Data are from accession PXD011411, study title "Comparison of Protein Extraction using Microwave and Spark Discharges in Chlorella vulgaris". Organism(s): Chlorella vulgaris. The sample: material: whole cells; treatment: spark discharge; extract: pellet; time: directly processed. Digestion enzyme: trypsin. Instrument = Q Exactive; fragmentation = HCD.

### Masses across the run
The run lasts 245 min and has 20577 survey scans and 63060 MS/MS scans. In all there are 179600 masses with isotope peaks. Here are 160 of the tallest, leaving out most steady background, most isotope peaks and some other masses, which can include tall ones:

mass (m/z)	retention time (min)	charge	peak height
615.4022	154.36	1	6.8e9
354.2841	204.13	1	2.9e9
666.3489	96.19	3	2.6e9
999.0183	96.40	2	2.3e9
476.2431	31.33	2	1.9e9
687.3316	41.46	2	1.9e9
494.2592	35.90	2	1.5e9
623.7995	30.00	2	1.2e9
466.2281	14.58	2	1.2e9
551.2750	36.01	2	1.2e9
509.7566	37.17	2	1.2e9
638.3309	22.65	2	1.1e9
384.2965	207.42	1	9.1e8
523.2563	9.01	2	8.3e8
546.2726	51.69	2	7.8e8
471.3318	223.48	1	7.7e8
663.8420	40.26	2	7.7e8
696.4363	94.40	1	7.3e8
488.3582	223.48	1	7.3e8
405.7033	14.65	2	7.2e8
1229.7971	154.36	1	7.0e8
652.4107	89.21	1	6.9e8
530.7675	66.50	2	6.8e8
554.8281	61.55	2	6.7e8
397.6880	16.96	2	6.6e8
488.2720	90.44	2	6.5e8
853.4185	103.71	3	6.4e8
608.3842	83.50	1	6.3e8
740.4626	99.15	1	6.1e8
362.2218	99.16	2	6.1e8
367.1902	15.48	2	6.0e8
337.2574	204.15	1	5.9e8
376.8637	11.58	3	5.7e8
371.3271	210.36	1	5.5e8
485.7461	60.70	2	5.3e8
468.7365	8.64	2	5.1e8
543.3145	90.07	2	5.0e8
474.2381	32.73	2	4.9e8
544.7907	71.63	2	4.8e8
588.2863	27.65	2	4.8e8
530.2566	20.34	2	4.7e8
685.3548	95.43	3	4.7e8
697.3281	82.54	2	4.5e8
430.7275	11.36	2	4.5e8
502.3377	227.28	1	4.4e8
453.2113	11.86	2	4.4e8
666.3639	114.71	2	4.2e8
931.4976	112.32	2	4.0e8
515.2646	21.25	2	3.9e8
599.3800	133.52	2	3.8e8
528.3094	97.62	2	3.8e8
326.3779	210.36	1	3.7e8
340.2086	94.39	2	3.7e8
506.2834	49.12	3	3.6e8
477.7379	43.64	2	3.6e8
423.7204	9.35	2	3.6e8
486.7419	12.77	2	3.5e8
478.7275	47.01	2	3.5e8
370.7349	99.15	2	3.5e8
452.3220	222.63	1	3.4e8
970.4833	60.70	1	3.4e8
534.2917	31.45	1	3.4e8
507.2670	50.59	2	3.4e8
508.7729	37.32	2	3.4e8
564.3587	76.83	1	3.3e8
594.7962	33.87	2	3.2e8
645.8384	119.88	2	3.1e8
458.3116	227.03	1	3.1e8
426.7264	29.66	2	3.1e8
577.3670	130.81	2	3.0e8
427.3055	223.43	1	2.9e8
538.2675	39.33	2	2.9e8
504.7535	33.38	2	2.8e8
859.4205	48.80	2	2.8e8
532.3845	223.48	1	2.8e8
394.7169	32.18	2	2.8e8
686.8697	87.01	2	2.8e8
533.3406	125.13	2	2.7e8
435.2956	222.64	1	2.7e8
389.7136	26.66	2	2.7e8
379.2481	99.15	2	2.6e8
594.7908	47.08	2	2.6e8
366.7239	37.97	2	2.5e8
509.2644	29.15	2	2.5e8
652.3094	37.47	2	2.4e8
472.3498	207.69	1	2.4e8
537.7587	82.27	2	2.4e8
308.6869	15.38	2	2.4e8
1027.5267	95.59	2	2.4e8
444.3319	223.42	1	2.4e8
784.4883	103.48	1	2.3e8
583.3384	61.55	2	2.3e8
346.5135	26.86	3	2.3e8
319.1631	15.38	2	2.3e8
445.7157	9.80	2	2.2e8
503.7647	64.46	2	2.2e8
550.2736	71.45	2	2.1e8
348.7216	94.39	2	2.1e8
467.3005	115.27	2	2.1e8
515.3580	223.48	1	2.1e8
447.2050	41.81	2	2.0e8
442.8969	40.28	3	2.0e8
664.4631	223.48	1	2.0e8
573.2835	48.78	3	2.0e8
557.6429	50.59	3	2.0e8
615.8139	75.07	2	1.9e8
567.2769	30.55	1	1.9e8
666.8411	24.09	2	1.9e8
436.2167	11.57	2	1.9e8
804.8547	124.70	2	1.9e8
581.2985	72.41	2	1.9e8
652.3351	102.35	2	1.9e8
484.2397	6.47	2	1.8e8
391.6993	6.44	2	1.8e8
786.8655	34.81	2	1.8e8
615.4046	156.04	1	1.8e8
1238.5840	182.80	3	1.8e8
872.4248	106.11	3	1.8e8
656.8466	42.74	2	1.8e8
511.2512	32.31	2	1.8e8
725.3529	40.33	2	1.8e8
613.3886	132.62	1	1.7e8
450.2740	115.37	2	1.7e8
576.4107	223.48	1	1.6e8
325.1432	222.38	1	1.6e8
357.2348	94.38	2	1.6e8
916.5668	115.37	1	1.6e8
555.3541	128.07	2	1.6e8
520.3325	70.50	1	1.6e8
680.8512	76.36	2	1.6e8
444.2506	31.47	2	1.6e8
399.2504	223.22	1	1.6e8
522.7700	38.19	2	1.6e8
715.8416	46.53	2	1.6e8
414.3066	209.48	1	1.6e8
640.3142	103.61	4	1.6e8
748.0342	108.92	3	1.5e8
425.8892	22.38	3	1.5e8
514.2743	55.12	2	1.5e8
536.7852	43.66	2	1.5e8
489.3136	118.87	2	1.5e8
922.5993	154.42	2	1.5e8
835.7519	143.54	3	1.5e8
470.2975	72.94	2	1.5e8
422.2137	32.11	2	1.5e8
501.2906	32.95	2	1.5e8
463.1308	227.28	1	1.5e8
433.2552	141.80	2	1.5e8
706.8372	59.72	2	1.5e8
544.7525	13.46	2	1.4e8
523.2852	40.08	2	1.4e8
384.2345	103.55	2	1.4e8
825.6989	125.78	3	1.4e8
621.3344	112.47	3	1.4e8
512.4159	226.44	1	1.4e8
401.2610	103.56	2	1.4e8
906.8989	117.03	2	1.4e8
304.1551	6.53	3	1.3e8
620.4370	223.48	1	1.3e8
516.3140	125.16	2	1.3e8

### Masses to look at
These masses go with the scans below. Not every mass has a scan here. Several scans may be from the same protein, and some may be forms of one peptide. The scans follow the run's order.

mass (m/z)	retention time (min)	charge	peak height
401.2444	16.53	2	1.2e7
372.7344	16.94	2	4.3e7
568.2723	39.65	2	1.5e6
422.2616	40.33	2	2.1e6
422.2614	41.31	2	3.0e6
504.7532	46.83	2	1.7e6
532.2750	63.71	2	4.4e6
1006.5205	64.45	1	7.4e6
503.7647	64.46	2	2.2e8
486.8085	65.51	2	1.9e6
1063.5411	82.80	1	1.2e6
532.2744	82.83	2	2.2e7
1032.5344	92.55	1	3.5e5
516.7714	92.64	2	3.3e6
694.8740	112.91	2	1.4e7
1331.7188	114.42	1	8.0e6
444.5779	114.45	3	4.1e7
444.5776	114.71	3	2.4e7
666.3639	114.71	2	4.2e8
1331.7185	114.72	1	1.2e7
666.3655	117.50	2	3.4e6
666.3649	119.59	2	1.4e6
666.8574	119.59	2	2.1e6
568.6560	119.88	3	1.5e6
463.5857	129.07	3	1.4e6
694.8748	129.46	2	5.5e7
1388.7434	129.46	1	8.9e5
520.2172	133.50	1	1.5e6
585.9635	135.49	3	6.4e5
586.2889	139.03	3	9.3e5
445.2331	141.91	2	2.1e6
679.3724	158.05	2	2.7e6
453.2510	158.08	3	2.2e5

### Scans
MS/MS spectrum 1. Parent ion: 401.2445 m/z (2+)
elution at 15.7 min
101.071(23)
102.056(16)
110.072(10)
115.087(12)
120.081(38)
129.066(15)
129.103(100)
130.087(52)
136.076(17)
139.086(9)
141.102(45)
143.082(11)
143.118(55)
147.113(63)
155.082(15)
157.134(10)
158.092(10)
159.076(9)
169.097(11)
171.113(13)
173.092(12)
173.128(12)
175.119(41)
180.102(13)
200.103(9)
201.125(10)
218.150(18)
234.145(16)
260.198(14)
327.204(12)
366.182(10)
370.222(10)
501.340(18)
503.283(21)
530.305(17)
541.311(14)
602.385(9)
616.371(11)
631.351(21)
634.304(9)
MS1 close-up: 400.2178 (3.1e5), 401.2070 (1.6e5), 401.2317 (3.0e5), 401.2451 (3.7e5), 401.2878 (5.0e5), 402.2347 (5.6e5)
Marked peaks:
y1 +K: 147.113
y2 +A: 218.150
y5 +VLA: 501.340
y6 +D: 616.371
y1-H2O: 129.103
y1-NH3: 130.087
y2-NH3: 201.125
Suggested sequence: (+57.02)-KDVLAAK, probability 85%; or K(+57.02)DVLAAK, probability 5%

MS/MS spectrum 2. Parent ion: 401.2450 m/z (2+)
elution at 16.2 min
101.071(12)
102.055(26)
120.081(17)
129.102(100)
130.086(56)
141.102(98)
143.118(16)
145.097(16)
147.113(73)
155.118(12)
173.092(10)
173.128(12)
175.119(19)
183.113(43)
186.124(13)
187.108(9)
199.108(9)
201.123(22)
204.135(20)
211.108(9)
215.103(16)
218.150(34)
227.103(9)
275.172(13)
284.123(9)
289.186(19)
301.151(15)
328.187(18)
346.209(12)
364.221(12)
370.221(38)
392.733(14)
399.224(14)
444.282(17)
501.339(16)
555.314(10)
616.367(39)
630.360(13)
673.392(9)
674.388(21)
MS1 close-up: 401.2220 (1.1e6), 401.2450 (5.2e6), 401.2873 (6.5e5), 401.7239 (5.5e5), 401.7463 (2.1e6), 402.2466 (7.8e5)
The same precursor as scan 1. Shared peaks include scan 1's y1, y2, y5 and y6.
Marked peaks:
y1 +K: 147.113
y2 +A: 218.150
y3 +A: 289.186
y5 +VL: 501.339
y6 +D: 616.367
b1 +(+57.02)-K: 186.124
b2 +D: 301.151
y1-H2O: 129.102
y1-NH3: 130.086
y2-NH3: 201.123
b2-NH3: 284.123
p-NH3 2+: 392.733
internal DVL: 328.187
internal DVLA: 399.224
Suggested sequence: (+57.02)-KDVLAAK, probability 70%

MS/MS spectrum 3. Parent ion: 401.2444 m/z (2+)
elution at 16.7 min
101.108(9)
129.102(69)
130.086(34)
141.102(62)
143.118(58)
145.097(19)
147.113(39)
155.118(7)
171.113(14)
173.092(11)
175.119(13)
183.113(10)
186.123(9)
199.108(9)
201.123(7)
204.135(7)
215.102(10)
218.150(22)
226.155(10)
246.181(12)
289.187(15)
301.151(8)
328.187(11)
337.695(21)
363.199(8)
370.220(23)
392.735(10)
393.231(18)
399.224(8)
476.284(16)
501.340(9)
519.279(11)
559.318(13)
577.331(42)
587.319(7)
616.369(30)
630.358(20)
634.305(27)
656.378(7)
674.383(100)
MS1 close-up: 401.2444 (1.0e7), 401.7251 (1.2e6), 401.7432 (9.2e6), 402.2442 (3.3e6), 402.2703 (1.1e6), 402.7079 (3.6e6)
Same precursor as scan 1. Shared peaks include that scan's y1, y2, y5 and y6.
Marked peaks:
y1 +K: 147.113
y2 +A: 218.150
y3 +A: 289.187
y5 +VL: 501.340
y6 +D: 616.369
b1 +(+57.02)-K: 186.123
b2 +D: 301.151
y1-H2O: 129.102
y1-NH3: 130.086
y2-NH3: 201.123
p-NH3 2+: 392.735
internal DVL: 328.187
internal DVLA: 399.224
imm(K): 101.108
Suggested sequence: (+57.02)-KDVLAAK, probability 60%

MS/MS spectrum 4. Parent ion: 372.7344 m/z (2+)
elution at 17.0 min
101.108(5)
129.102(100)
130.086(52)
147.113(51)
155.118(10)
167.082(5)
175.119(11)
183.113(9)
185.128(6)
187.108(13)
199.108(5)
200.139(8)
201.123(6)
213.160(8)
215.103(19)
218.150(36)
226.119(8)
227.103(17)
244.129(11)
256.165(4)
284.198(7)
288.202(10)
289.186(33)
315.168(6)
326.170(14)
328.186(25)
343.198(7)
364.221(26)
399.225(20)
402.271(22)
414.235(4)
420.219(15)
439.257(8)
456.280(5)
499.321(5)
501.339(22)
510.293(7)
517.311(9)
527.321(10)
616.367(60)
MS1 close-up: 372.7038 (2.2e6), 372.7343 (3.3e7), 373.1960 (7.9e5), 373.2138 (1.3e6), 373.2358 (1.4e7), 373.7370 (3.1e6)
Compared with scan 1, this peptide measures about 57.02 Da lighter. Shared peaks include that scan's y1, y2, y5 and y6.
Marked peaks:
y1 +K: 147.113
y2 +A: 218.150
y3 +A: 289.186
y4 +L: 402.271
y5 +V: 501.339
y6 +D: 616.367
b2 +KD: 244.129
b3 +V: 343.198
b4 +L: 456.280
b5 +A: 527.321
y1-H2O: 129.102
y1-NH3: 130.086
y2-H2O: 200.139
y2-NH3: 201.123
b2-H2O: 226.119
b2-NH3: 227.103
b3-NH3: 326.170
b4-NH3: 439.257
b5-NH3: 510.293
a1: 101.108
a5: 499.321
p-NH3 2+: 364.221
internal LA: 185.128
internal DV-CO: 187.108
internal VL: 213.160
internal DV: 215.103
internal LAA: 256.165
internal VLA: 284.198
internal DVL: 328.186
internal DVLA: 399.225
Suggested sequence: KDVLAAK, probability 99%

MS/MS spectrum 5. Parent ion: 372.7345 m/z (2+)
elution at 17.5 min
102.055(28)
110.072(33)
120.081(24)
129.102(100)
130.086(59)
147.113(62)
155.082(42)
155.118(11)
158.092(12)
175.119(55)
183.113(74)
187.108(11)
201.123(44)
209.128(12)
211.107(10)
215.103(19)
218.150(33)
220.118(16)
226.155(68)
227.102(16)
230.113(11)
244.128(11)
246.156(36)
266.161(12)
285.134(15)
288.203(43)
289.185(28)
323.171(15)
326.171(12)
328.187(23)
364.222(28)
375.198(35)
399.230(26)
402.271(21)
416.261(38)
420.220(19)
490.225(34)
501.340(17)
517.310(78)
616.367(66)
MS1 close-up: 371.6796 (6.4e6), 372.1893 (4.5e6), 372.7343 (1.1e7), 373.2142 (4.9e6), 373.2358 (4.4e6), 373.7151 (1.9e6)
The same precursor as scan 4. Shared peaks include scan 4's b2, y1, y2, y3, y4, y5 and y6.
Marked peaks:
y1 +K: 147.113
y2 +A: 218.150
y3 +A: 289.185
y4 +L: 402.271
y5 +V: 501.340
y6 +D: 616.367
b2 +KD: 244.128
y1-H2O: 129.102
y1-NH3: 130.086
y2-NH3: 201.123
b2-NH3: 227.102
b3-NH3: 326.171
p-NH3 2+: 364.222
internal DVL: 328.187
Suggested sequence: KDVLAAK, probability 99%

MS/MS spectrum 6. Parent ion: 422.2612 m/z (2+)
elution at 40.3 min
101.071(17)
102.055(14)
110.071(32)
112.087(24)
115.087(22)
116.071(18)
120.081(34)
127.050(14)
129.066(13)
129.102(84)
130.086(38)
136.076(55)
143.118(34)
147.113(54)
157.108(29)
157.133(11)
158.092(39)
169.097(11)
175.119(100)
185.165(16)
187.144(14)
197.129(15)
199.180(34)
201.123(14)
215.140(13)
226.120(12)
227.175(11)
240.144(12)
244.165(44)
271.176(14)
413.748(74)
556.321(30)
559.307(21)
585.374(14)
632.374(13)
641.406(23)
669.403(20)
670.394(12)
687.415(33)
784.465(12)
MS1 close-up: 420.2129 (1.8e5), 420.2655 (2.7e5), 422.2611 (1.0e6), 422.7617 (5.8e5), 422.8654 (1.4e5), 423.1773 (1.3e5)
Marked peaks:
y1 +R: 175.119
y6: 687.415
b5: 556.321
b6 +L: 669.403
y1-H2O: 157.108
y1-NH3: 158.092
y2-NH3: 271.176
y6-NH3: 670.394
a6: 641.406
p-NH3 2+: 413.748
imm(Q): 101.071
imm(R-NH3): 112.087
Suggested sequence: RQLGTLR, probability 90%

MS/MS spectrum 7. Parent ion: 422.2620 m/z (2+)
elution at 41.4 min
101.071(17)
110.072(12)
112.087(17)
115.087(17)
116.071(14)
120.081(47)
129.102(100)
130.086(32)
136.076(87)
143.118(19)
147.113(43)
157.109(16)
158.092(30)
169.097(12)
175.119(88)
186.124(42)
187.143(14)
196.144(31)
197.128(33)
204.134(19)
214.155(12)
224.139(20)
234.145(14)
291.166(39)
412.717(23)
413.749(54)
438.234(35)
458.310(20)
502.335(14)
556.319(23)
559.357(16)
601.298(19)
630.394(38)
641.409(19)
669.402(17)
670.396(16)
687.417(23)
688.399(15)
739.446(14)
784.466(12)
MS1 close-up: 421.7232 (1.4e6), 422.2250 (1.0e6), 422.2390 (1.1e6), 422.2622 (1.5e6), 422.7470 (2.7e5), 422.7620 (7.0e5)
The same precursor as scan 6. The peaks in common include that scan's b5, b6, y1 and y6.
Marked peaks:
y1 +R: 175.119
y5: 559.357
y6 +Q: 687.417
b5: 556.319
b6 +L: 669.402
y1-H2O: 157.109
y1-NH3: 158.092
y6-NH3: 670.396
a6: 641.409
p-NH3 2+: 413.749
imm(Q): 101.071
imm(R-NH3): 112.087
Suggested sequence: RQLGTLR, probability 99%

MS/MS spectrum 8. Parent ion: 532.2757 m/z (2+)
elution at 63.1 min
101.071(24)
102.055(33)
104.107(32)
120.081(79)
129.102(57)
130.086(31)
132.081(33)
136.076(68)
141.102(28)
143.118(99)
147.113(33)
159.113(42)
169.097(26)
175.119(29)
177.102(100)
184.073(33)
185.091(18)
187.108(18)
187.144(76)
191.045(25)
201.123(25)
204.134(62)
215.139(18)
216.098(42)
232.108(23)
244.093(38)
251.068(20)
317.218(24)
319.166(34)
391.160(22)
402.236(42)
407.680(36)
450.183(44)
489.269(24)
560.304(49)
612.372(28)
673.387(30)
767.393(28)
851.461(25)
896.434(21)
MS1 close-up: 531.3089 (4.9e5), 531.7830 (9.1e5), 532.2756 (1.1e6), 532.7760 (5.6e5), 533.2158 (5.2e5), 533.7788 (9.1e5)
Marked peaks:
y1 +K: 147.113
y4 +AVD(+57.02): 489.269
y5 +A: 560.304
y6 +L: 673.387
b2 +NE: 244.093
b3 +F: 391.160
y1-H2O: 129.102
y1-NH3: 130.086
a2: 216.098
imm(E): 102.055
imm(F): 120.081
Suggested sequence: NEFLAAVD(+57.02)K, probability 75%

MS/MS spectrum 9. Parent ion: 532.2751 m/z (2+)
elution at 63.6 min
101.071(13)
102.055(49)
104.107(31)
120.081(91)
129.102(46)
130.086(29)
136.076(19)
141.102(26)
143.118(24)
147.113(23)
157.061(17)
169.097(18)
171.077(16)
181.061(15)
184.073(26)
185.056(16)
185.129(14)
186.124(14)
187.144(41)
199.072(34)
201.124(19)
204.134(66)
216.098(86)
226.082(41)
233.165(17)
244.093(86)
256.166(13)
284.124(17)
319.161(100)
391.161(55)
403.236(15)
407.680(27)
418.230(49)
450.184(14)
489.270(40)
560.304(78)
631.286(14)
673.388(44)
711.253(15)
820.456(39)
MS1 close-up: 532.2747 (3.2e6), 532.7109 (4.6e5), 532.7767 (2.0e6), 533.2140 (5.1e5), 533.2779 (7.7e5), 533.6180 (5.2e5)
Marked peaks:
y1 +K: 147.113
y2 +D(+57.02): 319.161
y3 +V: 418.230
y4 +A: 489.270
y5 +A: 560.304
y6 +L: 673.388
y7 +F: 820.456
b2 +NE: 244.093
b3 +F: 391.161
y1-H2O: 129.102
y1-NH3: 130.086
b2-H2O: 226.082
a2: 216.098
internal LA: 185.129
internal LAA: 256.166
internal FLAA: 403.236
imm(E): 102.055
imm(F): 120.081
Suggested sequence: NEFLAAVD(+57.02)K, probability 75%

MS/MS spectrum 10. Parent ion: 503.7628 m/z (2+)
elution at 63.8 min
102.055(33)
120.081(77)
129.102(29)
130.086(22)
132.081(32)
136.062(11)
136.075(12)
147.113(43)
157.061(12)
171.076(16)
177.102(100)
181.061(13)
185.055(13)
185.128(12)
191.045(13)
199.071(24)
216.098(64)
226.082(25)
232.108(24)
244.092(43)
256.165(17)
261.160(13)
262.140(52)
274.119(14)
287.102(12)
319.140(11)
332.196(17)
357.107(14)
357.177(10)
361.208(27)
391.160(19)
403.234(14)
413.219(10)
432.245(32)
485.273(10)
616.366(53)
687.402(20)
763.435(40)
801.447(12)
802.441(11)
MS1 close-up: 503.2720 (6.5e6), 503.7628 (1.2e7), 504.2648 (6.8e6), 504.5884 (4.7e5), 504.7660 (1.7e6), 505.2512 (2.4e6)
Marked peaks:
y1 +K: 147.113
y2 +D: 262.140
y3 +V: 361.208
y4 +A: 432.245
y6 +LA: 616.366
y7 +F: 763.435
b2 +NE: 244.092
b3 +F: 391.160
y1-H2O: 129.102
y1-NH3: 130.086
y5-H2O: 485.273
b2-H2O: 226.082
a2: 216.098
internal LA: 185.128
internal LAA: 256.165
internal FL: 261.160
internal FLA: 332.196
internal AAVD: 357.177
internal FLAA: 403.234
imm(E): 102.055
imm(F): 120.081
Suggested sequence: NEFLAAVDK, probability 99%

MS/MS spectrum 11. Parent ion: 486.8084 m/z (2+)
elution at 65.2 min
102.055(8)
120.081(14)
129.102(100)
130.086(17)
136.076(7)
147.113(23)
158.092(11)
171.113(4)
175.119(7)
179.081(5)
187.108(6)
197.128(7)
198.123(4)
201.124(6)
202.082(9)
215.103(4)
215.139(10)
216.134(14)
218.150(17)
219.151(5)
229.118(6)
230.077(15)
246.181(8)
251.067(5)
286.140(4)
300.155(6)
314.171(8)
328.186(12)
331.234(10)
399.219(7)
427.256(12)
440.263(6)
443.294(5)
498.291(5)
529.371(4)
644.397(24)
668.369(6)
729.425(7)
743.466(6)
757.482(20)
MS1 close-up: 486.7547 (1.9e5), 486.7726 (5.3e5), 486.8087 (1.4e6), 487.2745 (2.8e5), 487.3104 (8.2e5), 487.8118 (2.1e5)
Marked peaks:
y1 +K: 147.113
y2 +A: 218.150
y3 +I: 331.234
y5 +VV: 529.371
y6 +D: 644.397
y7 +L: 757.482
y8 2+ +K: 443.294
b2 +SK: 216.134
y1-H2O: 129.102
y1-NH3: 130.086
y2-NH3: 201.124
b2-H2O: 198.123
internal DVV: 314.171
internal LDV: 328.186
internal LDVV: 427.256
y2 iso1: 219.151
Suggested sequence: SKLDVVIAK, probability 99%

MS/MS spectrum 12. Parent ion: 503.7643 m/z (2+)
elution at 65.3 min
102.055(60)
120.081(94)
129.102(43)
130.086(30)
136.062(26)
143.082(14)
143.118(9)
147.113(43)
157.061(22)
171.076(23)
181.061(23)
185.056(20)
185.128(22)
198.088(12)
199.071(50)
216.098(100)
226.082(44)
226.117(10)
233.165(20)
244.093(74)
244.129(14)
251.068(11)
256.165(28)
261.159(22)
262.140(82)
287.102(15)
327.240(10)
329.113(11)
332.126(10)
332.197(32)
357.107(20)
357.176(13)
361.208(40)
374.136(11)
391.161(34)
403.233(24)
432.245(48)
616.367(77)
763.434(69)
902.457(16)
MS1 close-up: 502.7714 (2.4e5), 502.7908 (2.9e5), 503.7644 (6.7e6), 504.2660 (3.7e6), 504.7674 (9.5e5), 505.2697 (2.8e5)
The same precursor as scan 10, but 2 min later. Recurring here: scan 10's b2, b3, y1, y2, y3, y4, y6 and y7.
Marked peaks:
y1 +K: 147.113
y2 +D: 262.140
y3 +V: 361.208
y4 +A: 432.245
y6 +LA: 616.367
y7 +F: 763.434
b2 +NE: 244.093
b3 +F: 391.161
y1-H2O: 129.102
y1-NH3: 130.086
y2-H2O: 244.129
b2-H2O: 226.082
b3-NH3: 374.136
a2: 216.098
internal AA: 143.082
internal LA: 185.128
internal FL-CO: 233.165
internal LAA: 256.165
internal FL: 261.159
internal FLA: 332.197
internal AAVD: 357.176
internal FLAA: 403.233
imm(E): 102.055
imm(F): 120.081
Suggested sequence: NEFLAAVDK, probability 99%

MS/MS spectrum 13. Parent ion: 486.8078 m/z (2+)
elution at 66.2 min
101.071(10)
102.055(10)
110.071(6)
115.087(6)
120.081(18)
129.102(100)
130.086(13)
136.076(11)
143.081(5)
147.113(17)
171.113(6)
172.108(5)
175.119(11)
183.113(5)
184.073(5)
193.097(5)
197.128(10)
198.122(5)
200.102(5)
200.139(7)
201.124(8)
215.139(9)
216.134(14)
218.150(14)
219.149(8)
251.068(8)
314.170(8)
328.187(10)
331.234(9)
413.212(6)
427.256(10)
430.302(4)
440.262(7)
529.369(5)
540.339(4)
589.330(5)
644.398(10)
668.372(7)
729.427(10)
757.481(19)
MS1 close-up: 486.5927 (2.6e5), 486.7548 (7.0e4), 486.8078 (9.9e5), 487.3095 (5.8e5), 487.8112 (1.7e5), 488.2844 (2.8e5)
The same precursor as scan 11. Shared peaks include that scan's b2, y1, y2, y3, y5, y6 and y7.
Marked peaks:
y1 +K: 147.113
y2 +A: 218.150
y3 +I: 331.234
y4 +V: 430.302
y5 +V: 529.369
y6 +D: 644.398
y7 +L: 757.481
b2 +SK: 216.134
y1-H2O: 129.102
y1-NH3: 130.086
y2-H2O: 200.139
y2-NH3: 201.124
b2-H2O: 198.122
internal DVV: 314.170
internal LDV: 328.187
internal LDVV: 427.256
Suggested sequence: SKLDVVIAK, probability 99%

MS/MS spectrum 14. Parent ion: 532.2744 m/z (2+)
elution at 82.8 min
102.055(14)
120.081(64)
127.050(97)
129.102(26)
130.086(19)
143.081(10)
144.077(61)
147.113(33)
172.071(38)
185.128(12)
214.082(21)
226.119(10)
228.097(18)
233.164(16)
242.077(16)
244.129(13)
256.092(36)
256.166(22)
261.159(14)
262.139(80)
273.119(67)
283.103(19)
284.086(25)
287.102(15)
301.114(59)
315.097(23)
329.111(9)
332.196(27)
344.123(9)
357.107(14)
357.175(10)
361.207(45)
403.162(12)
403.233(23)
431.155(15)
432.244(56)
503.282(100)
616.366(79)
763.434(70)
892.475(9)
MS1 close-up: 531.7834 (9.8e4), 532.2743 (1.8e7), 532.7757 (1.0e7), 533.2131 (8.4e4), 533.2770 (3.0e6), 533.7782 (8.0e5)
Compared with scan 12, this peptide measures about 57.02 Da heavier. Recurring here: scan 12's y1, y2, y3, y4, y6 and y7. Shifted by that mass: scan 12's b2 to 301.114.
Marked peaks:
y1 +K: 147.113
y2 +D: 262.139
y3 +V: 361.207
y4 +A: 432.244
y5 +A: 503.282
y6 +L: 616.366
y7 +F: 763.434
y8 +E: 892.475
b1 +(+57.02)-N: 172.071
b2 +E: 301.114
y1-H2O: 129.102
y1-NH3: 130.086
y2-H2O: 244.129
b2-H2O: 283.103
b2-NH3: 284.086
b3-NH3: 431.155
a1: 144.077
a2: 273.119
internal AA: 143.081
internal LA: 185.128
internal FL-CO: 233.164
internal LAA: 256.166
internal FL: 261.159
internal FLA: 332.196
internal AAVD: 357.175
internal FLAA: 403.233
imm(E): 102.055
imm(F): 120.081
Suggested sequence: (+57.02)-NEFLAAVDK, probability 70%

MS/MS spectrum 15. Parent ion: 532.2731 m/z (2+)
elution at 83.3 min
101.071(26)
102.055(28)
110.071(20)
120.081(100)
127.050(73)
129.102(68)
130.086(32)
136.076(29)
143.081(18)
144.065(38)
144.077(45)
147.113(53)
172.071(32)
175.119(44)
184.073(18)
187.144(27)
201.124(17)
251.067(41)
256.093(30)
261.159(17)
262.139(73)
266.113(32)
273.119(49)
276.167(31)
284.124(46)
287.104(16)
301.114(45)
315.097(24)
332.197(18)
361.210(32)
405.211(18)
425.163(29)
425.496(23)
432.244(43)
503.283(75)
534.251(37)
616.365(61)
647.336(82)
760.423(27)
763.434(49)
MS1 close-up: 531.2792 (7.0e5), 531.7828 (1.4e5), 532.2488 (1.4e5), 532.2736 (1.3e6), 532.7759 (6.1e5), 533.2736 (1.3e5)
Relative to scan 12, the neutral mass is about 57.02 Da heavier. Recurring here: scan 12's y1, y2, y3, y4, y6 and y7. Moved by the same mass: that scan's b2 to 301.114.
Marked peaks:
y1 +K: 147.113
y2 +D: 262.139
y3 +V: 361.210
y4 +A: 432.244
y5 +A: 503.283
y6 +L: 616.365
y7 +F: 763.434
b1 +(+57.02)-N: 172.071
b2 +E: 301.114
y1-H2O: 129.102
y1-NH3: 130.086
a1: 144.077
a2: 273.119
internal AA: 143.081
internal FL: 261.159
internal FLA: 332.197
imm(E): 102.055
imm(F): 120.081
Suggested sequence: (+57.02)-NEFLAAVDK, probability 85%

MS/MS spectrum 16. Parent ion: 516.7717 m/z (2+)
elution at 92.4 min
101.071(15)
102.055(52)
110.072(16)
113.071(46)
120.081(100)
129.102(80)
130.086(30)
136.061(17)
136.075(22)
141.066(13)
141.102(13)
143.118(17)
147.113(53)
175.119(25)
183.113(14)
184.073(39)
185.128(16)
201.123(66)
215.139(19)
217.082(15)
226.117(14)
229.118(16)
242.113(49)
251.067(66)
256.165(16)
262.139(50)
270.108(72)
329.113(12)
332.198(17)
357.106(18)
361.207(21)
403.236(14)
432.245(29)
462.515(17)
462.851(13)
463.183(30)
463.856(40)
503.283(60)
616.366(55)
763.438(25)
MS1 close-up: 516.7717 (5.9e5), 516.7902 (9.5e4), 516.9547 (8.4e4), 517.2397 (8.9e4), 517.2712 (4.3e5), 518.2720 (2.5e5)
Relative to scan 12, this peptide measures about 26.01 Da heavier. Shared peaks include that scan's y1, y2, y3, y4, y6 and y7. Shifted by that mass: that scan's b2 to 270.108.
Marked peaks:
y1 +K: 147.113
y2 +D: 262.139
y3 +V: 361.207
y4 +A: 432.245
y5 +A: 503.283
y6 +L: 616.366
y7 +F: 763.438
b1 +(+26.02)-N: 141.066
b2 +E: 270.108
y1-H2O: 129.102
y1-NH3: 130.086
a1: 113.071
a2: 242.113
internal LA: 185.128
internal LAA: 256.165
internal FLA: 332.198
internal FLAA: 403.236
imm(E): 102.055
imm(F): 120.081
Suggested sequence: (+26.02)-NEFLAAVDK, probability 85%

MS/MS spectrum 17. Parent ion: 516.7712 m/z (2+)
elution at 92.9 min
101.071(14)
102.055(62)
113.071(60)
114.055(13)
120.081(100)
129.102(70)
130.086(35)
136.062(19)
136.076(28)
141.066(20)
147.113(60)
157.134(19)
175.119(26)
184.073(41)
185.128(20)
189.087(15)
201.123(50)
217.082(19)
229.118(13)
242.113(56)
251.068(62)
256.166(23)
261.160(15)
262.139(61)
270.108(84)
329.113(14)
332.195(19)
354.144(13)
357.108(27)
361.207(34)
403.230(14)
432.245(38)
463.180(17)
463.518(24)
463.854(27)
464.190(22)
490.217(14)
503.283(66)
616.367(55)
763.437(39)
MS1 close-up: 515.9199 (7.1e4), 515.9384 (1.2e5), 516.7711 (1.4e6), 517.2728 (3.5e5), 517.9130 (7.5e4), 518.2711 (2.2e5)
The same precursor as scan 16. The peaks in common include scan 16's b2, y1, y2, y3, y4, y5, y6 and y7.
Marked peaks:
y1 +K: 147.113
y2 +D: 262.139
y3 +V: 361.207
y4 +A: 432.245
y5 +A: 503.283
y6 +L: 616.367
y7 +F: 763.437
b1 +(+26.02)-N: 141.066
b2 +E: 270.108
y1-H2O: 129.102
y1-NH3: 130.086
a1: 113.071
a2: 242.113
internal LA-CO: 157.134
internal LA: 185.128
internal LAA: 256.166
internal FL: 261.160
internal FLA: 332.195
internal FLAA: 403.230
imm(E): 102.055
imm(F): 120.081
Suggested sequence: (+26.02)-NEFLAAVDK, probability 85%

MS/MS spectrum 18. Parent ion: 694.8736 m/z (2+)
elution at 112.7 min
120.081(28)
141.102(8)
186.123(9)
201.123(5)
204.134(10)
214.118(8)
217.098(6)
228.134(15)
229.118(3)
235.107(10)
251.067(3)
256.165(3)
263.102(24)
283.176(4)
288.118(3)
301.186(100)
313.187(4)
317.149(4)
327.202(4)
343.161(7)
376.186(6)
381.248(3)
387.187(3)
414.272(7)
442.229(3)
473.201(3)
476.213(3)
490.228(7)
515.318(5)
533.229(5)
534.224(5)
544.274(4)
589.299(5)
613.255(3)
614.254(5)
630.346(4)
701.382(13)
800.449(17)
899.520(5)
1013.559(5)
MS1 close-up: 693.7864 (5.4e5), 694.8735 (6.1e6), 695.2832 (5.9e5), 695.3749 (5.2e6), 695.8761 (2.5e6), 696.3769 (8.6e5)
Marked peaks: -
Suggested sequence: unassigned

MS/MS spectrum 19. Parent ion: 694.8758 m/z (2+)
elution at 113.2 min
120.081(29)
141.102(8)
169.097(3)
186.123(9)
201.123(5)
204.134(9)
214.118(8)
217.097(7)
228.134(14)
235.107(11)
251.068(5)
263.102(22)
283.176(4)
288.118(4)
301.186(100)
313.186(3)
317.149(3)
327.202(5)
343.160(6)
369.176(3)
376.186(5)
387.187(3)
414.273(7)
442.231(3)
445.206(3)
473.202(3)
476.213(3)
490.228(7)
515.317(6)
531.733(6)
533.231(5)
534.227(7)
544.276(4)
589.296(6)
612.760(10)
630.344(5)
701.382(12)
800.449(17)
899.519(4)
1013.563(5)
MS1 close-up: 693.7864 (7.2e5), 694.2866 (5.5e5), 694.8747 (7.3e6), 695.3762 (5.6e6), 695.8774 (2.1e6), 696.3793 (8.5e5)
Marked peaks: -
Suggested sequence: unidentified

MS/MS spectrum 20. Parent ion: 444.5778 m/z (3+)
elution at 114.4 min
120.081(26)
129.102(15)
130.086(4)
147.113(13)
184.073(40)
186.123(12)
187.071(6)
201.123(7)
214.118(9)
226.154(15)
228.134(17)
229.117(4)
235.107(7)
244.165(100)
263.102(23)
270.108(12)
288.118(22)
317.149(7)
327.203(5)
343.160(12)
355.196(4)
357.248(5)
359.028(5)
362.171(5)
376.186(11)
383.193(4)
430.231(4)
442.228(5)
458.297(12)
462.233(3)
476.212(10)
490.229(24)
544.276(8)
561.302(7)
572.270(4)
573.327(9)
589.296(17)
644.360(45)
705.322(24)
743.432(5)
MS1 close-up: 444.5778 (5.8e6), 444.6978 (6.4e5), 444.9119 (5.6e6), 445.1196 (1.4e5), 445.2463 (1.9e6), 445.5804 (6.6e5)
Marked peaks:
y1 +K: 147.113
y2 +P: 244.165
y3 +L: 357.248
y4 +T: 458.297
y5 +D: 573.327
y6 +A: 644.360
y7 +V: 743.432
b2 +FD: 263.102
b3 +I: 376.186
b4 +N: 490.229
b5 +V: 589.296
y1-H2O: 129.102
y1-NH3: 130.086
y2-H2O: 226.154
b5-NH3: 572.270
a2: 235.107
a4: 462.233
a5: 561.302
internal NV-CO: 186.123
internal AD: 187.071
internal DI-CO: 201.123
internal NV: 214.118
internal IN: 228.134
internal DI: 229.117
internal ADT-H2O: 270.108
internal ADT: 288.118
internal INV: 327.203
internal DIN: 343.160
internal DINV: 442.228
imm(F): 120.081
Suggested sequence: FDINVVADTLPK, probability 99%

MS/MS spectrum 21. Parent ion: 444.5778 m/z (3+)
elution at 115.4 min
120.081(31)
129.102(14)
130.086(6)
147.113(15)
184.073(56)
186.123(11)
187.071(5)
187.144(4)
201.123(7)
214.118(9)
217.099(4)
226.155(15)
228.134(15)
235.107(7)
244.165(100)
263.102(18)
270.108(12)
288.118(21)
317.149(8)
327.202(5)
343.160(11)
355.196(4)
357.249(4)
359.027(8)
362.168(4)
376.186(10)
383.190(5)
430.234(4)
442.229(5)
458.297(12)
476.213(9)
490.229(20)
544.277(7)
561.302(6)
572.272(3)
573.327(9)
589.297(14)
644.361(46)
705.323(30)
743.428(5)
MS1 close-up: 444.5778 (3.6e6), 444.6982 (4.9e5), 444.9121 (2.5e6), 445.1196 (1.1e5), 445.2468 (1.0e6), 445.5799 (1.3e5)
Same precursor as scan 20. Shared peaks include scan 20's b5, y1, y2, y3, y4, y5, y6 and y7.
Marked peaks:
y1 +K: 147.113
y2 +P: 244.165
y3 +L: 357.249
y4 +T: 458.297
y5 +D: 573.327
y6 +A: 644.361
y7 +V: 743.428
b2 +FD: 263.102
b3 +I: 376.186
b4 +N: 490.229
b5 +V: 589.297
y1-H2O: 129.102
y1-NH3: 130.086
y2-H2O: 226.155
b5-NH3: 572.272
a2: 235.107
a5: 561.302
internal NV-CO: 186.123
internal AD: 187.071
internal NV: 214.118
internal IN: 228.134
internal ADT-H2O: 270.108
internal ADT: 288.118
internal INV: 327.202
internal DIN: 343.160
internal DINV: 442.229
imm(F): 120.081
Suggested sequence: FDINVVADTLPK, probability 99%

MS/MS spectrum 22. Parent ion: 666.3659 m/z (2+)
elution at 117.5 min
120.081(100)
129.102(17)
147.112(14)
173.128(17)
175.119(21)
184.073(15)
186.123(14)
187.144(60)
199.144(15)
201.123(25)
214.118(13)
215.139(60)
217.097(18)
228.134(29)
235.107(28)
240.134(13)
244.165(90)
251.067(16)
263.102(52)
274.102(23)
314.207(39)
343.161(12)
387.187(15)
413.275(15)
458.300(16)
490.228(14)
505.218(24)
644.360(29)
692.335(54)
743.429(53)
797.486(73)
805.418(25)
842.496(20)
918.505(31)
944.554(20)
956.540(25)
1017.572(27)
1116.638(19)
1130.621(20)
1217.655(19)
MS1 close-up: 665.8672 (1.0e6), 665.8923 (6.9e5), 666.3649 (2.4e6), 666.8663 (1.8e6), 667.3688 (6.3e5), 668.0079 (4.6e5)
The same neutral mass as scan 20, at another charge, but 3 min later. Recurring here: that scan's b2, b4, y1, y2, y4, y6 and y7.
Marked peaks:
y1 +K: 147.112
y2 +P: 244.165
y4 +TL: 458.300
y6 +AD: 644.360
y7 +V: 743.429
y8 +V: 842.496
y9 +N: 956.540
b2 +FD: 263.102
b4 +IN: 490.228
y1-H2O: 129.102
a2: 235.107
internal DIN: 343.161
internal VADT: 387.187
imm(F): 120.081
Suggested sequence: FDINVVADTLPK, probability 99%

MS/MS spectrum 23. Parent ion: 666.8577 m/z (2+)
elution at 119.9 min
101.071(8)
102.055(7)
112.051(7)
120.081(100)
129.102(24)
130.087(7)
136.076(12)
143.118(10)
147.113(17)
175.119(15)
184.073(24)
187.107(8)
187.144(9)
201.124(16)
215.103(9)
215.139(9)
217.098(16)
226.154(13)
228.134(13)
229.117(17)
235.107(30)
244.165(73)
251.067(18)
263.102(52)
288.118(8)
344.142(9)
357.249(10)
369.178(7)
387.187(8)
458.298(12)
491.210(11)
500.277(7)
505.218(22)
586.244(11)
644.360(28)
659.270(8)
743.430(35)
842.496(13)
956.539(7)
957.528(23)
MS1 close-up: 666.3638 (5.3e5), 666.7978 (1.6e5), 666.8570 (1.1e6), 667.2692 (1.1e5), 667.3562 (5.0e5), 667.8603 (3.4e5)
Compared with scan 22, this peptide measures about 0.98 Da heavier. Recurring here: scan 22's b2, y1, y2, y4, y6, y7 and y8. Moved by the same mass: scan 22's b4 to 491.210, y9 to 957.528.
Marked peaks:
y1 +K: 147.113
y2 +P: 244.165
y3 +L: 357.249
y4 +T: 458.298
y6 +AD: 644.360
y7 +V: 743.430
y8 +V: 842.496
y9 +N(+0.98): 957.528
b2 +FD: 263.102
b4 +IN(+0.98): 491.210
y1-H2O: 129.102
y1-NH3: 130.087
y2-H2O: 226.154
a2: 235.107
internal N(+0.98)V-CO: 187.107
internal TL-CO: 187.144
internal DI-CO: 201.124
internal N(+0.98)V: 215.103
internal TL: 215.139
internal DI: 229.117
internal ADT: 288.118
internal DIN(+0.98): 344.142
internal VADT: 387.187
imm(F): 120.081
Suggested sequence: FDIN(+0.98)VVADTLPK, probability 95%

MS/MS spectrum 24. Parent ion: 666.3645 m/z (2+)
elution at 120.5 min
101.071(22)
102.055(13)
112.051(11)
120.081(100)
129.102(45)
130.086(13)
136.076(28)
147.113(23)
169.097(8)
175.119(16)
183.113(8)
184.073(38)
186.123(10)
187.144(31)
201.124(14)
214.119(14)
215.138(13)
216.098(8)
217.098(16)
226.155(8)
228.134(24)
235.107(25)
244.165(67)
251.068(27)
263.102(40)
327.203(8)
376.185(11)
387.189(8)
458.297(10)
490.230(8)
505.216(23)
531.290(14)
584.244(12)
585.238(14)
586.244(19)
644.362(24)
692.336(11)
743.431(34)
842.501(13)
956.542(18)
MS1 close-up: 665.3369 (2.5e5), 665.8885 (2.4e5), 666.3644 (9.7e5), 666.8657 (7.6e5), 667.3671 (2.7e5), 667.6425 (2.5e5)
The same precursor as scan 22, but 3 min later. Shared peaks include scan 22's b4, y1, y2, y4, y6, y7, y8 and y9.
Marked peaks:
y1 +K: 147.113
y2 +P: 244.165
y4 +TL: 458.297
y6 +AD: 644.362
y7 +V: 743.431
y8 +V: 842.501
y9 +N: 956.542
b2 +FD: 263.102
b3 +I: 376.185
b4 +N: 490.230
y1-H2O: 129.102
y1-NH3: 130.086
y2-H2O: 226.155
a2: 235.107
internal NV-CO: 186.123
internal TL-CO: 187.144
internal NV: 214.119
internal TL: 215.138
internal IN: 228.134
internal INV: 327.203
internal VADT: 387.189
imm(F): 120.081
Suggested sequence: FDINVVADTLPK, probability 99%

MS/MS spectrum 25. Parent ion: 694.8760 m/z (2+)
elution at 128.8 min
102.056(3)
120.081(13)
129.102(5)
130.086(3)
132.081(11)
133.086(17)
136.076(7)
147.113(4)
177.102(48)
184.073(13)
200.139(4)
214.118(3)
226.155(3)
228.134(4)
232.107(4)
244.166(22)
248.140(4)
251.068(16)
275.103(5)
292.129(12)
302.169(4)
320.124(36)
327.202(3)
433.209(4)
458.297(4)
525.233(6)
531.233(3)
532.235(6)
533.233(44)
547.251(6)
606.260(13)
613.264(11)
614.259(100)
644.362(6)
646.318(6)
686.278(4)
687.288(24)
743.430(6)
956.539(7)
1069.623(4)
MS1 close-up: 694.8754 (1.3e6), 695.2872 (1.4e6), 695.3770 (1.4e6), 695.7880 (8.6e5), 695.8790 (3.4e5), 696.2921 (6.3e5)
Against scan 22, this peptide measures about 57.02 Da heavier. Shared peaks include that scan's y1, y2, y4, y6, y7 and y9. Shifted by that mass: scan 22's b2 to 320.124, b4 to 547.251.
Marked peaks:
y1 +K: 147.113
y2 +P: 244.166
y4 +TL: 458.297
y6 +AD: 644.362
y7 +V: 743.430
y9 +NV: 956.539
y10 +I: 1069.623
b2 +(+57.02)-FD: 320.124
b3 +I: 433.209
b4 +N: 547.251
b5 +V: 646.318
y1-H2O: 129.102
y1-NH3: 130.086
y2-H2O: 226.155
a1: 177.102
a2: 292.129
internal INV: 327.202
imm(F): 120.081
Suggested sequence: (+57.02)-FDINVVADTLPK, probability 70%

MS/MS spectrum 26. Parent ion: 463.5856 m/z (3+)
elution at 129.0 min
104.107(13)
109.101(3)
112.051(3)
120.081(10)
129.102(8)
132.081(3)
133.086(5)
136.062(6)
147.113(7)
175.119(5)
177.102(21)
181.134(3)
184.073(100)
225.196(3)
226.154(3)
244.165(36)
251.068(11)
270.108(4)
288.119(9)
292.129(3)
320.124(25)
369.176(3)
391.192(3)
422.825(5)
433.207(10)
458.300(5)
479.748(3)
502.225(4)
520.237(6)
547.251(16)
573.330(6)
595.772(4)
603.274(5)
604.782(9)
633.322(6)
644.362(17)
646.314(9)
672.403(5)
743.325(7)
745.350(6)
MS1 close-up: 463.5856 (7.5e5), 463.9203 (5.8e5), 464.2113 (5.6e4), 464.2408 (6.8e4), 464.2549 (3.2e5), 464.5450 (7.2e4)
Relative to scan 22, the neutral mass is about 57.02 Da heavier. Shared peaks include scan 22's y1, y2, y4 and y6. Moved by the same mass: that scan's b2 to 320.124, b4 to 547.251.
Marked peaks:
y1 +K: 147.113
y2 +P: 244.165
y4 +TL: 458.300
y5 +D: 573.330
y6 +A: 644.362
b2 +(+57.02)-FD: 320.124
b3 +I: 433.207
b4 +N: 547.251
b5 +V: 646.314
y1-H2O: 129.102
y2-H2O: 226.154
a1: 177.102
a2: 292.129
internal ADT-H2O: 270.108
internal ADT: 288.119
imm(F): 120.081
Suggested sequence: (+57.02)-FDINVVADTLPK, probability 70%

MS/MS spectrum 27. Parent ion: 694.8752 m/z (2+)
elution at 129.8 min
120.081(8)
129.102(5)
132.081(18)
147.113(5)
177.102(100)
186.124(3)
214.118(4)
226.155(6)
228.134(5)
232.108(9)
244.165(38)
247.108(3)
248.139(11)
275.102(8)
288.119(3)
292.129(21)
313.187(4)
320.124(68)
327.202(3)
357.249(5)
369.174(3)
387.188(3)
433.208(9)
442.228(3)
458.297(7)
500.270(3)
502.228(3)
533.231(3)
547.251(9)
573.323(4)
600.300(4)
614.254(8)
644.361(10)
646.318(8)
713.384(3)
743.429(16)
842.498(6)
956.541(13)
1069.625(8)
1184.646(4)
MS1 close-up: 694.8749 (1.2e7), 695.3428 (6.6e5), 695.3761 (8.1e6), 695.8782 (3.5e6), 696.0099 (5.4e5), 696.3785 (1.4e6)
Against scan 22, the neutral mass is about 57.02 Da heavier. Recurring here: that scan's y1, y2, y4, y6, y7, y8 and y9. Shifted by that mass: that scan's b2 to 320.124, b4 to 547.251.
Marked peaks:
y1 +K: 147.113
y2 +P: 244.165
y3 +L: 357.249
y4 +T: 458.297
y5 +D: 573.323
y6 +A: 644.361
y7 +V: 743.429
y8 +V: 842.498
y9 +N: 956.541
y10 +I: 1069.625
y11 +D: 1184.646
b2 +(+57.02)-FD: 320.124
b3 +I: 433.208
b4 +N: 547.251
b5 +V: 646.318
y1-H2O: 129.102
y2-H2O: 226.155
a1: 177.102
a2: 292.129
internal NV-CO: 186.124
internal NV: 214.118
internal IN: 228.134
internal ADT: 288.119
internal NVV: 313.187
internal INV: 327.202
internal VADT: 387.188
internal DINV: 442.228
imm(F): 120.081
Suggested sequence: (+57.02)-FDINVVADTLPK, probability 85%

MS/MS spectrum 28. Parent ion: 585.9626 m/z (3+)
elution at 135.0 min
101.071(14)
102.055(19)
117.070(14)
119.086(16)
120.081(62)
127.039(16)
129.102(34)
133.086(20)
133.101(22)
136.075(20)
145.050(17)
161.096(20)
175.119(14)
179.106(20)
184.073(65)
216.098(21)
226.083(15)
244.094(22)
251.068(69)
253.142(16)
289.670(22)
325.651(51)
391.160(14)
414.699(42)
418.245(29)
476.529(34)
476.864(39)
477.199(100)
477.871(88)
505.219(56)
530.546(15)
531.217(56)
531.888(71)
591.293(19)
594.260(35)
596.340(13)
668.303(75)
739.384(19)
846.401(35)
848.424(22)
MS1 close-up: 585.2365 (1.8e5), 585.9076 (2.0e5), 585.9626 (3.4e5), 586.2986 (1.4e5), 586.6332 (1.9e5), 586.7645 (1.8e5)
Marked peaks:
y1 +R: 175.119
y10 2+: 591.293
b2 +NE: 244.094
b3 +F: 391.160
b2-H2O: 226.083
a2: 216.098
imm(E): 102.055
imm(F): 120.081
Suggested sequence: NEFLAAVDKLDFAM(+15.99)R, probability 90%

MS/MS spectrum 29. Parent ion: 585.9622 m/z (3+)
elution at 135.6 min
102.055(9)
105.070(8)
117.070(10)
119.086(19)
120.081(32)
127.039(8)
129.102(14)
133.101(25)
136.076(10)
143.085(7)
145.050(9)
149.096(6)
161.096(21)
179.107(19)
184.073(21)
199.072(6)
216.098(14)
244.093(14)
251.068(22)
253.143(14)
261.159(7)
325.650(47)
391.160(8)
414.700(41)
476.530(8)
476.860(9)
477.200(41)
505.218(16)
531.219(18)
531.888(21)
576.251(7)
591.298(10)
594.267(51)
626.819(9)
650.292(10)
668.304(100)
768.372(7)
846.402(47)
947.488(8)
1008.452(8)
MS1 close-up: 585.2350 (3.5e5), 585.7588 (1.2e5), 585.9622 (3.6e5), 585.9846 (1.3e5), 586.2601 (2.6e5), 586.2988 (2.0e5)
The same precursor as scan 28. The peaks in common include that scan's b2, b3 and y10 2+.
Marked peaks:
y6: 768.372
y10 2+: 591.298
y11 2+ +A: 626.819
b2 +NE: 244.093
b3 +F: 391.160
y8-CH4SO: 947.488
a2: 216.098
imm(E): 102.055
imm(F): 120.081
Suggested sequence: NEFLAAVDKLDFAM(+15.99)R, probability 90%

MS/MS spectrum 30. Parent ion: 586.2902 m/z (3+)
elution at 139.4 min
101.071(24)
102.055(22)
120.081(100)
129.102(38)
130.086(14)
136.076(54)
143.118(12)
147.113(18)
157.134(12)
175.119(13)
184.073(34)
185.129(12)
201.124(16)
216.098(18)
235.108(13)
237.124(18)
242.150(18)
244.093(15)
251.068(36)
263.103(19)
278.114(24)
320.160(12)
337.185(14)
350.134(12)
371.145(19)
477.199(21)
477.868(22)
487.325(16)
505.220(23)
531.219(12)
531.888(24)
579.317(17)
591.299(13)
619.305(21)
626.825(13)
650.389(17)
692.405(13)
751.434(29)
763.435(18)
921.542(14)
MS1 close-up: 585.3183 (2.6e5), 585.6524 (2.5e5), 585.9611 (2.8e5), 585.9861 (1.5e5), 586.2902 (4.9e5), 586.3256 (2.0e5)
Marked peaks: -
Suggested sequence: no reliable match

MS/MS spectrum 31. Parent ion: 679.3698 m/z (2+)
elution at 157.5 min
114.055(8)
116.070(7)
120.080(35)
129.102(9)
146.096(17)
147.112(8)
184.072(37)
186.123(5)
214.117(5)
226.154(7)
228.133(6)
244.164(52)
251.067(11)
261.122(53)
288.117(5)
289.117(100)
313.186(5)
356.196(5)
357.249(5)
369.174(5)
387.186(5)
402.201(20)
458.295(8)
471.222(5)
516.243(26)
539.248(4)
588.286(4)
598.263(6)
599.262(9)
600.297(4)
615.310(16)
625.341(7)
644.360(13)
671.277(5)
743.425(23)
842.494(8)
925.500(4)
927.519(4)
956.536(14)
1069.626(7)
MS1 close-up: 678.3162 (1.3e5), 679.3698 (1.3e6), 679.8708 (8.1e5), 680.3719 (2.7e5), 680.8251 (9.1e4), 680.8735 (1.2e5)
Relative to scan 22, this peptide measures about 26.01 Da heavier. Recurring here: scan 22's y1, y2, y4, y6, y7, y8 and y9. Moved by the same mass: scan 22's b2 to 289.117, b4 to 516.243.
Marked peaks:
y1 +K: 147.112
y2 +P: 244.164
y3 +L: 357.249
y4 +T: 458.295
y6 +AD: 644.360
y7 +V: 743.425
y8 +V: 842.494
y9 +N: 956.536
y10 +I: 1069.626
b2 +(+26.02)-FD: 289.117
b3 +I: 402.201
b4 +N: 516.243
b5 +V: 615.310
y1-H2O: 129.102
y2-H2O: 226.154
a1: 146.096
a2: 261.122
internal NV-CO: 186.123
internal NV: 214.117
internal IN: 228.133
internal ADT: 288.117
internal NVV: 313.186
internal VADT: 387.186
imm(F): 120.080
Suggested sequence: (+26.02)-FDINVVADTLPK, probability 90%

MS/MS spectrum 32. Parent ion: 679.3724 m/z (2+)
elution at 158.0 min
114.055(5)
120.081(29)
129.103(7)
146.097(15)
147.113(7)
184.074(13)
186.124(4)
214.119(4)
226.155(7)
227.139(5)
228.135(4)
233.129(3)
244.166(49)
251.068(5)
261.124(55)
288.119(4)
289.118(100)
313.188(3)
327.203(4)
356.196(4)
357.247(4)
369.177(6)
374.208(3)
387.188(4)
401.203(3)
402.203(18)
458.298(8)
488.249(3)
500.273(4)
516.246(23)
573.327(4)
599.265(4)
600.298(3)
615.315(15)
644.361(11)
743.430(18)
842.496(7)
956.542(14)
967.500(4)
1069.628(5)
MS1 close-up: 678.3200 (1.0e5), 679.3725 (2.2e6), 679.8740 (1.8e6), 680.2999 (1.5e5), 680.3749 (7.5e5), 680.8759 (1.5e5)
Same precursor as scan 31. Shared peaks include scan 31's y2, y3, y4, y6, y7, y8, y9 and y10.
Marked peaks:
y1 +K: 147.113
y2 +P: 244.166
y3 +L: 357.247
y4 +T: 458.298
y5 +D: 573.327
y6 +A: 644.361
y7 +V: 743.430
y8 +V: 842.496
y9 +N: 956.542
y10 +I: 1069.628
b2 +(+26.02)-FD: 289.118
b3 +I: 402.203
b4 +N: 516.246
b5 +V: 615.315
y1-H2O: 129.103
y2-H2O: 226.155
y2-NH3: 227.139
a1: 146.097
a2: 261.124
a3: 374.208
a4: 488.249
internal NV-CO: 186.124
internal NV: 214.119
internal IN: 228.135
internal ADT: 288.119
internal NVV: 313.188
internal INV: 327.203
internal VADT: 387.188
internal ADTL: 401.203
imm(F): 120.081
Suggested sequence: (+26.02)-FDINVVADTLPK, probability 90%

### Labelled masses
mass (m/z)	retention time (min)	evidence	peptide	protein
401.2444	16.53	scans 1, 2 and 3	(+57.02)-KDVLAAK (site uncertain)	Uncharacterized protein (A0A9D4TQP5)
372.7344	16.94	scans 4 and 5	KDVLAAK	Uncharacterized protein (A0A9D4TQP5)
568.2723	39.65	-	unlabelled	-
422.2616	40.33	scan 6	RQLGTLR	Uncharacterized protein (A0A9D4TQP5)
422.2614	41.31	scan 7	RQLGTLR	Uncharacterized protein (A0A9D4TQP5)
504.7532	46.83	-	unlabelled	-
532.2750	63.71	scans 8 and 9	NEFLAAVD(+57.02)K (uncertain)	Uncharacterized protein (A0A9D4TQP5), if the peptide is right
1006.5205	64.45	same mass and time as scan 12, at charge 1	NEFLAAVDK	Uncharacterized protein (A0A9D4TQP5)
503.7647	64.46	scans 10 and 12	NEFLAAVDK	Uncharacterized protein (A0A9D4TQP5)
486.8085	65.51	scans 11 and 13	SKLDVVIAK	Uncharacterized protein (A0A9D4TQP5)
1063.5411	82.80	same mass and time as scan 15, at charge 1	(+57.02)-NEFLAAVDK	Uncharacterized protein (A0A9D4TQP5)
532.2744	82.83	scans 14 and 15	(+57.02)-NEFLAAVDK	Uncharacterized protein (A0A9D4TQP5)
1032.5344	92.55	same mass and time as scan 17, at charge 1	(+26.02)-NEFLAAVDK	Uncharacterized protein (A0A9D4TQP5)
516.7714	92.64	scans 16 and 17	(+26.02)-NEFLAAVDK	Uncharacterized protein (A0A9D4TQP5)
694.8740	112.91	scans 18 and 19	unlabelled	-
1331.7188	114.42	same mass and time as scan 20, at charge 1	FDINVVADTLPK	Uncharacterized protein (A0A9D4TQP5)
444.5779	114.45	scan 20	FDINVVADTLPK	Uncharacterized protein (A0A9D4TQP5)
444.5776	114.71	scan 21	FDINVVADTLPK	Uncharacterized protein (A0A9D4TQP5)
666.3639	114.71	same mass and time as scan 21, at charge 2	FDINVVADTLPK	Uncharacterized protein (A0A9D4TQP5)
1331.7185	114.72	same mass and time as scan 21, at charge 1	FDINVVADTLPK	Uncharacterized protein (A0A9D4TQP5)
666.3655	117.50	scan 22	FDINVVADTLPK	Uncharacterized protein (A0A9D4TQP5)
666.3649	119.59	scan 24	FDINVVADTLPK	Uncharacterized protein (A0A9D4TQP5)
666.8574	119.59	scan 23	FDIN(+0.98)VVADTLPK	Uncharacterized protein (A0A9D4TQP5)
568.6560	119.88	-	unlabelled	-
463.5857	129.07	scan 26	(+57.02)-FDINVVADTLPK (uncertain)	Uncharacterized protein (A0A9D4TQP5), if the peptide is right
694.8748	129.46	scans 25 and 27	(+57.02)-FDINVVADTLPK	Uncharacterized protein (A0A9D4TQP5)
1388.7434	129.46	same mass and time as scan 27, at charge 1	(+57.02)-FDINVVADTLPK	Uncharacterized protein (A0A9D4TQP5)
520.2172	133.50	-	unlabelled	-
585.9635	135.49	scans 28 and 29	NEFLAAVDKLDFAM(+15.99)R	Uncharacterized protein (A0A9D4TQP5)
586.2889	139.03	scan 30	unlabelled	-
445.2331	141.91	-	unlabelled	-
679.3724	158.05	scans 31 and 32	(+26.02)-FDINVVADTLPK	Uncharacterized protein (A0A9D4TQP5)
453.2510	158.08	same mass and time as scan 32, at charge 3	(+26.02)-FDINVVADTLPK	Uncharacterized protein (A0A9D4TQP5)

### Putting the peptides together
- Scans 1, 4, 5, 6, 7, 10, 11, 12, 13, 15, 16, 17, 20, 21, 22, 23, 24, 27, 28, 29, 31 and 32: 6 peptides of Uncharacterized protein (D9Q98_010584, A0A9D4TQP5). These scans cover residues 137-155, 159-180 and 196-204 of its 206 residues. Scans 2, 3, 8, 9, 14, 25 and 26 may belong here too.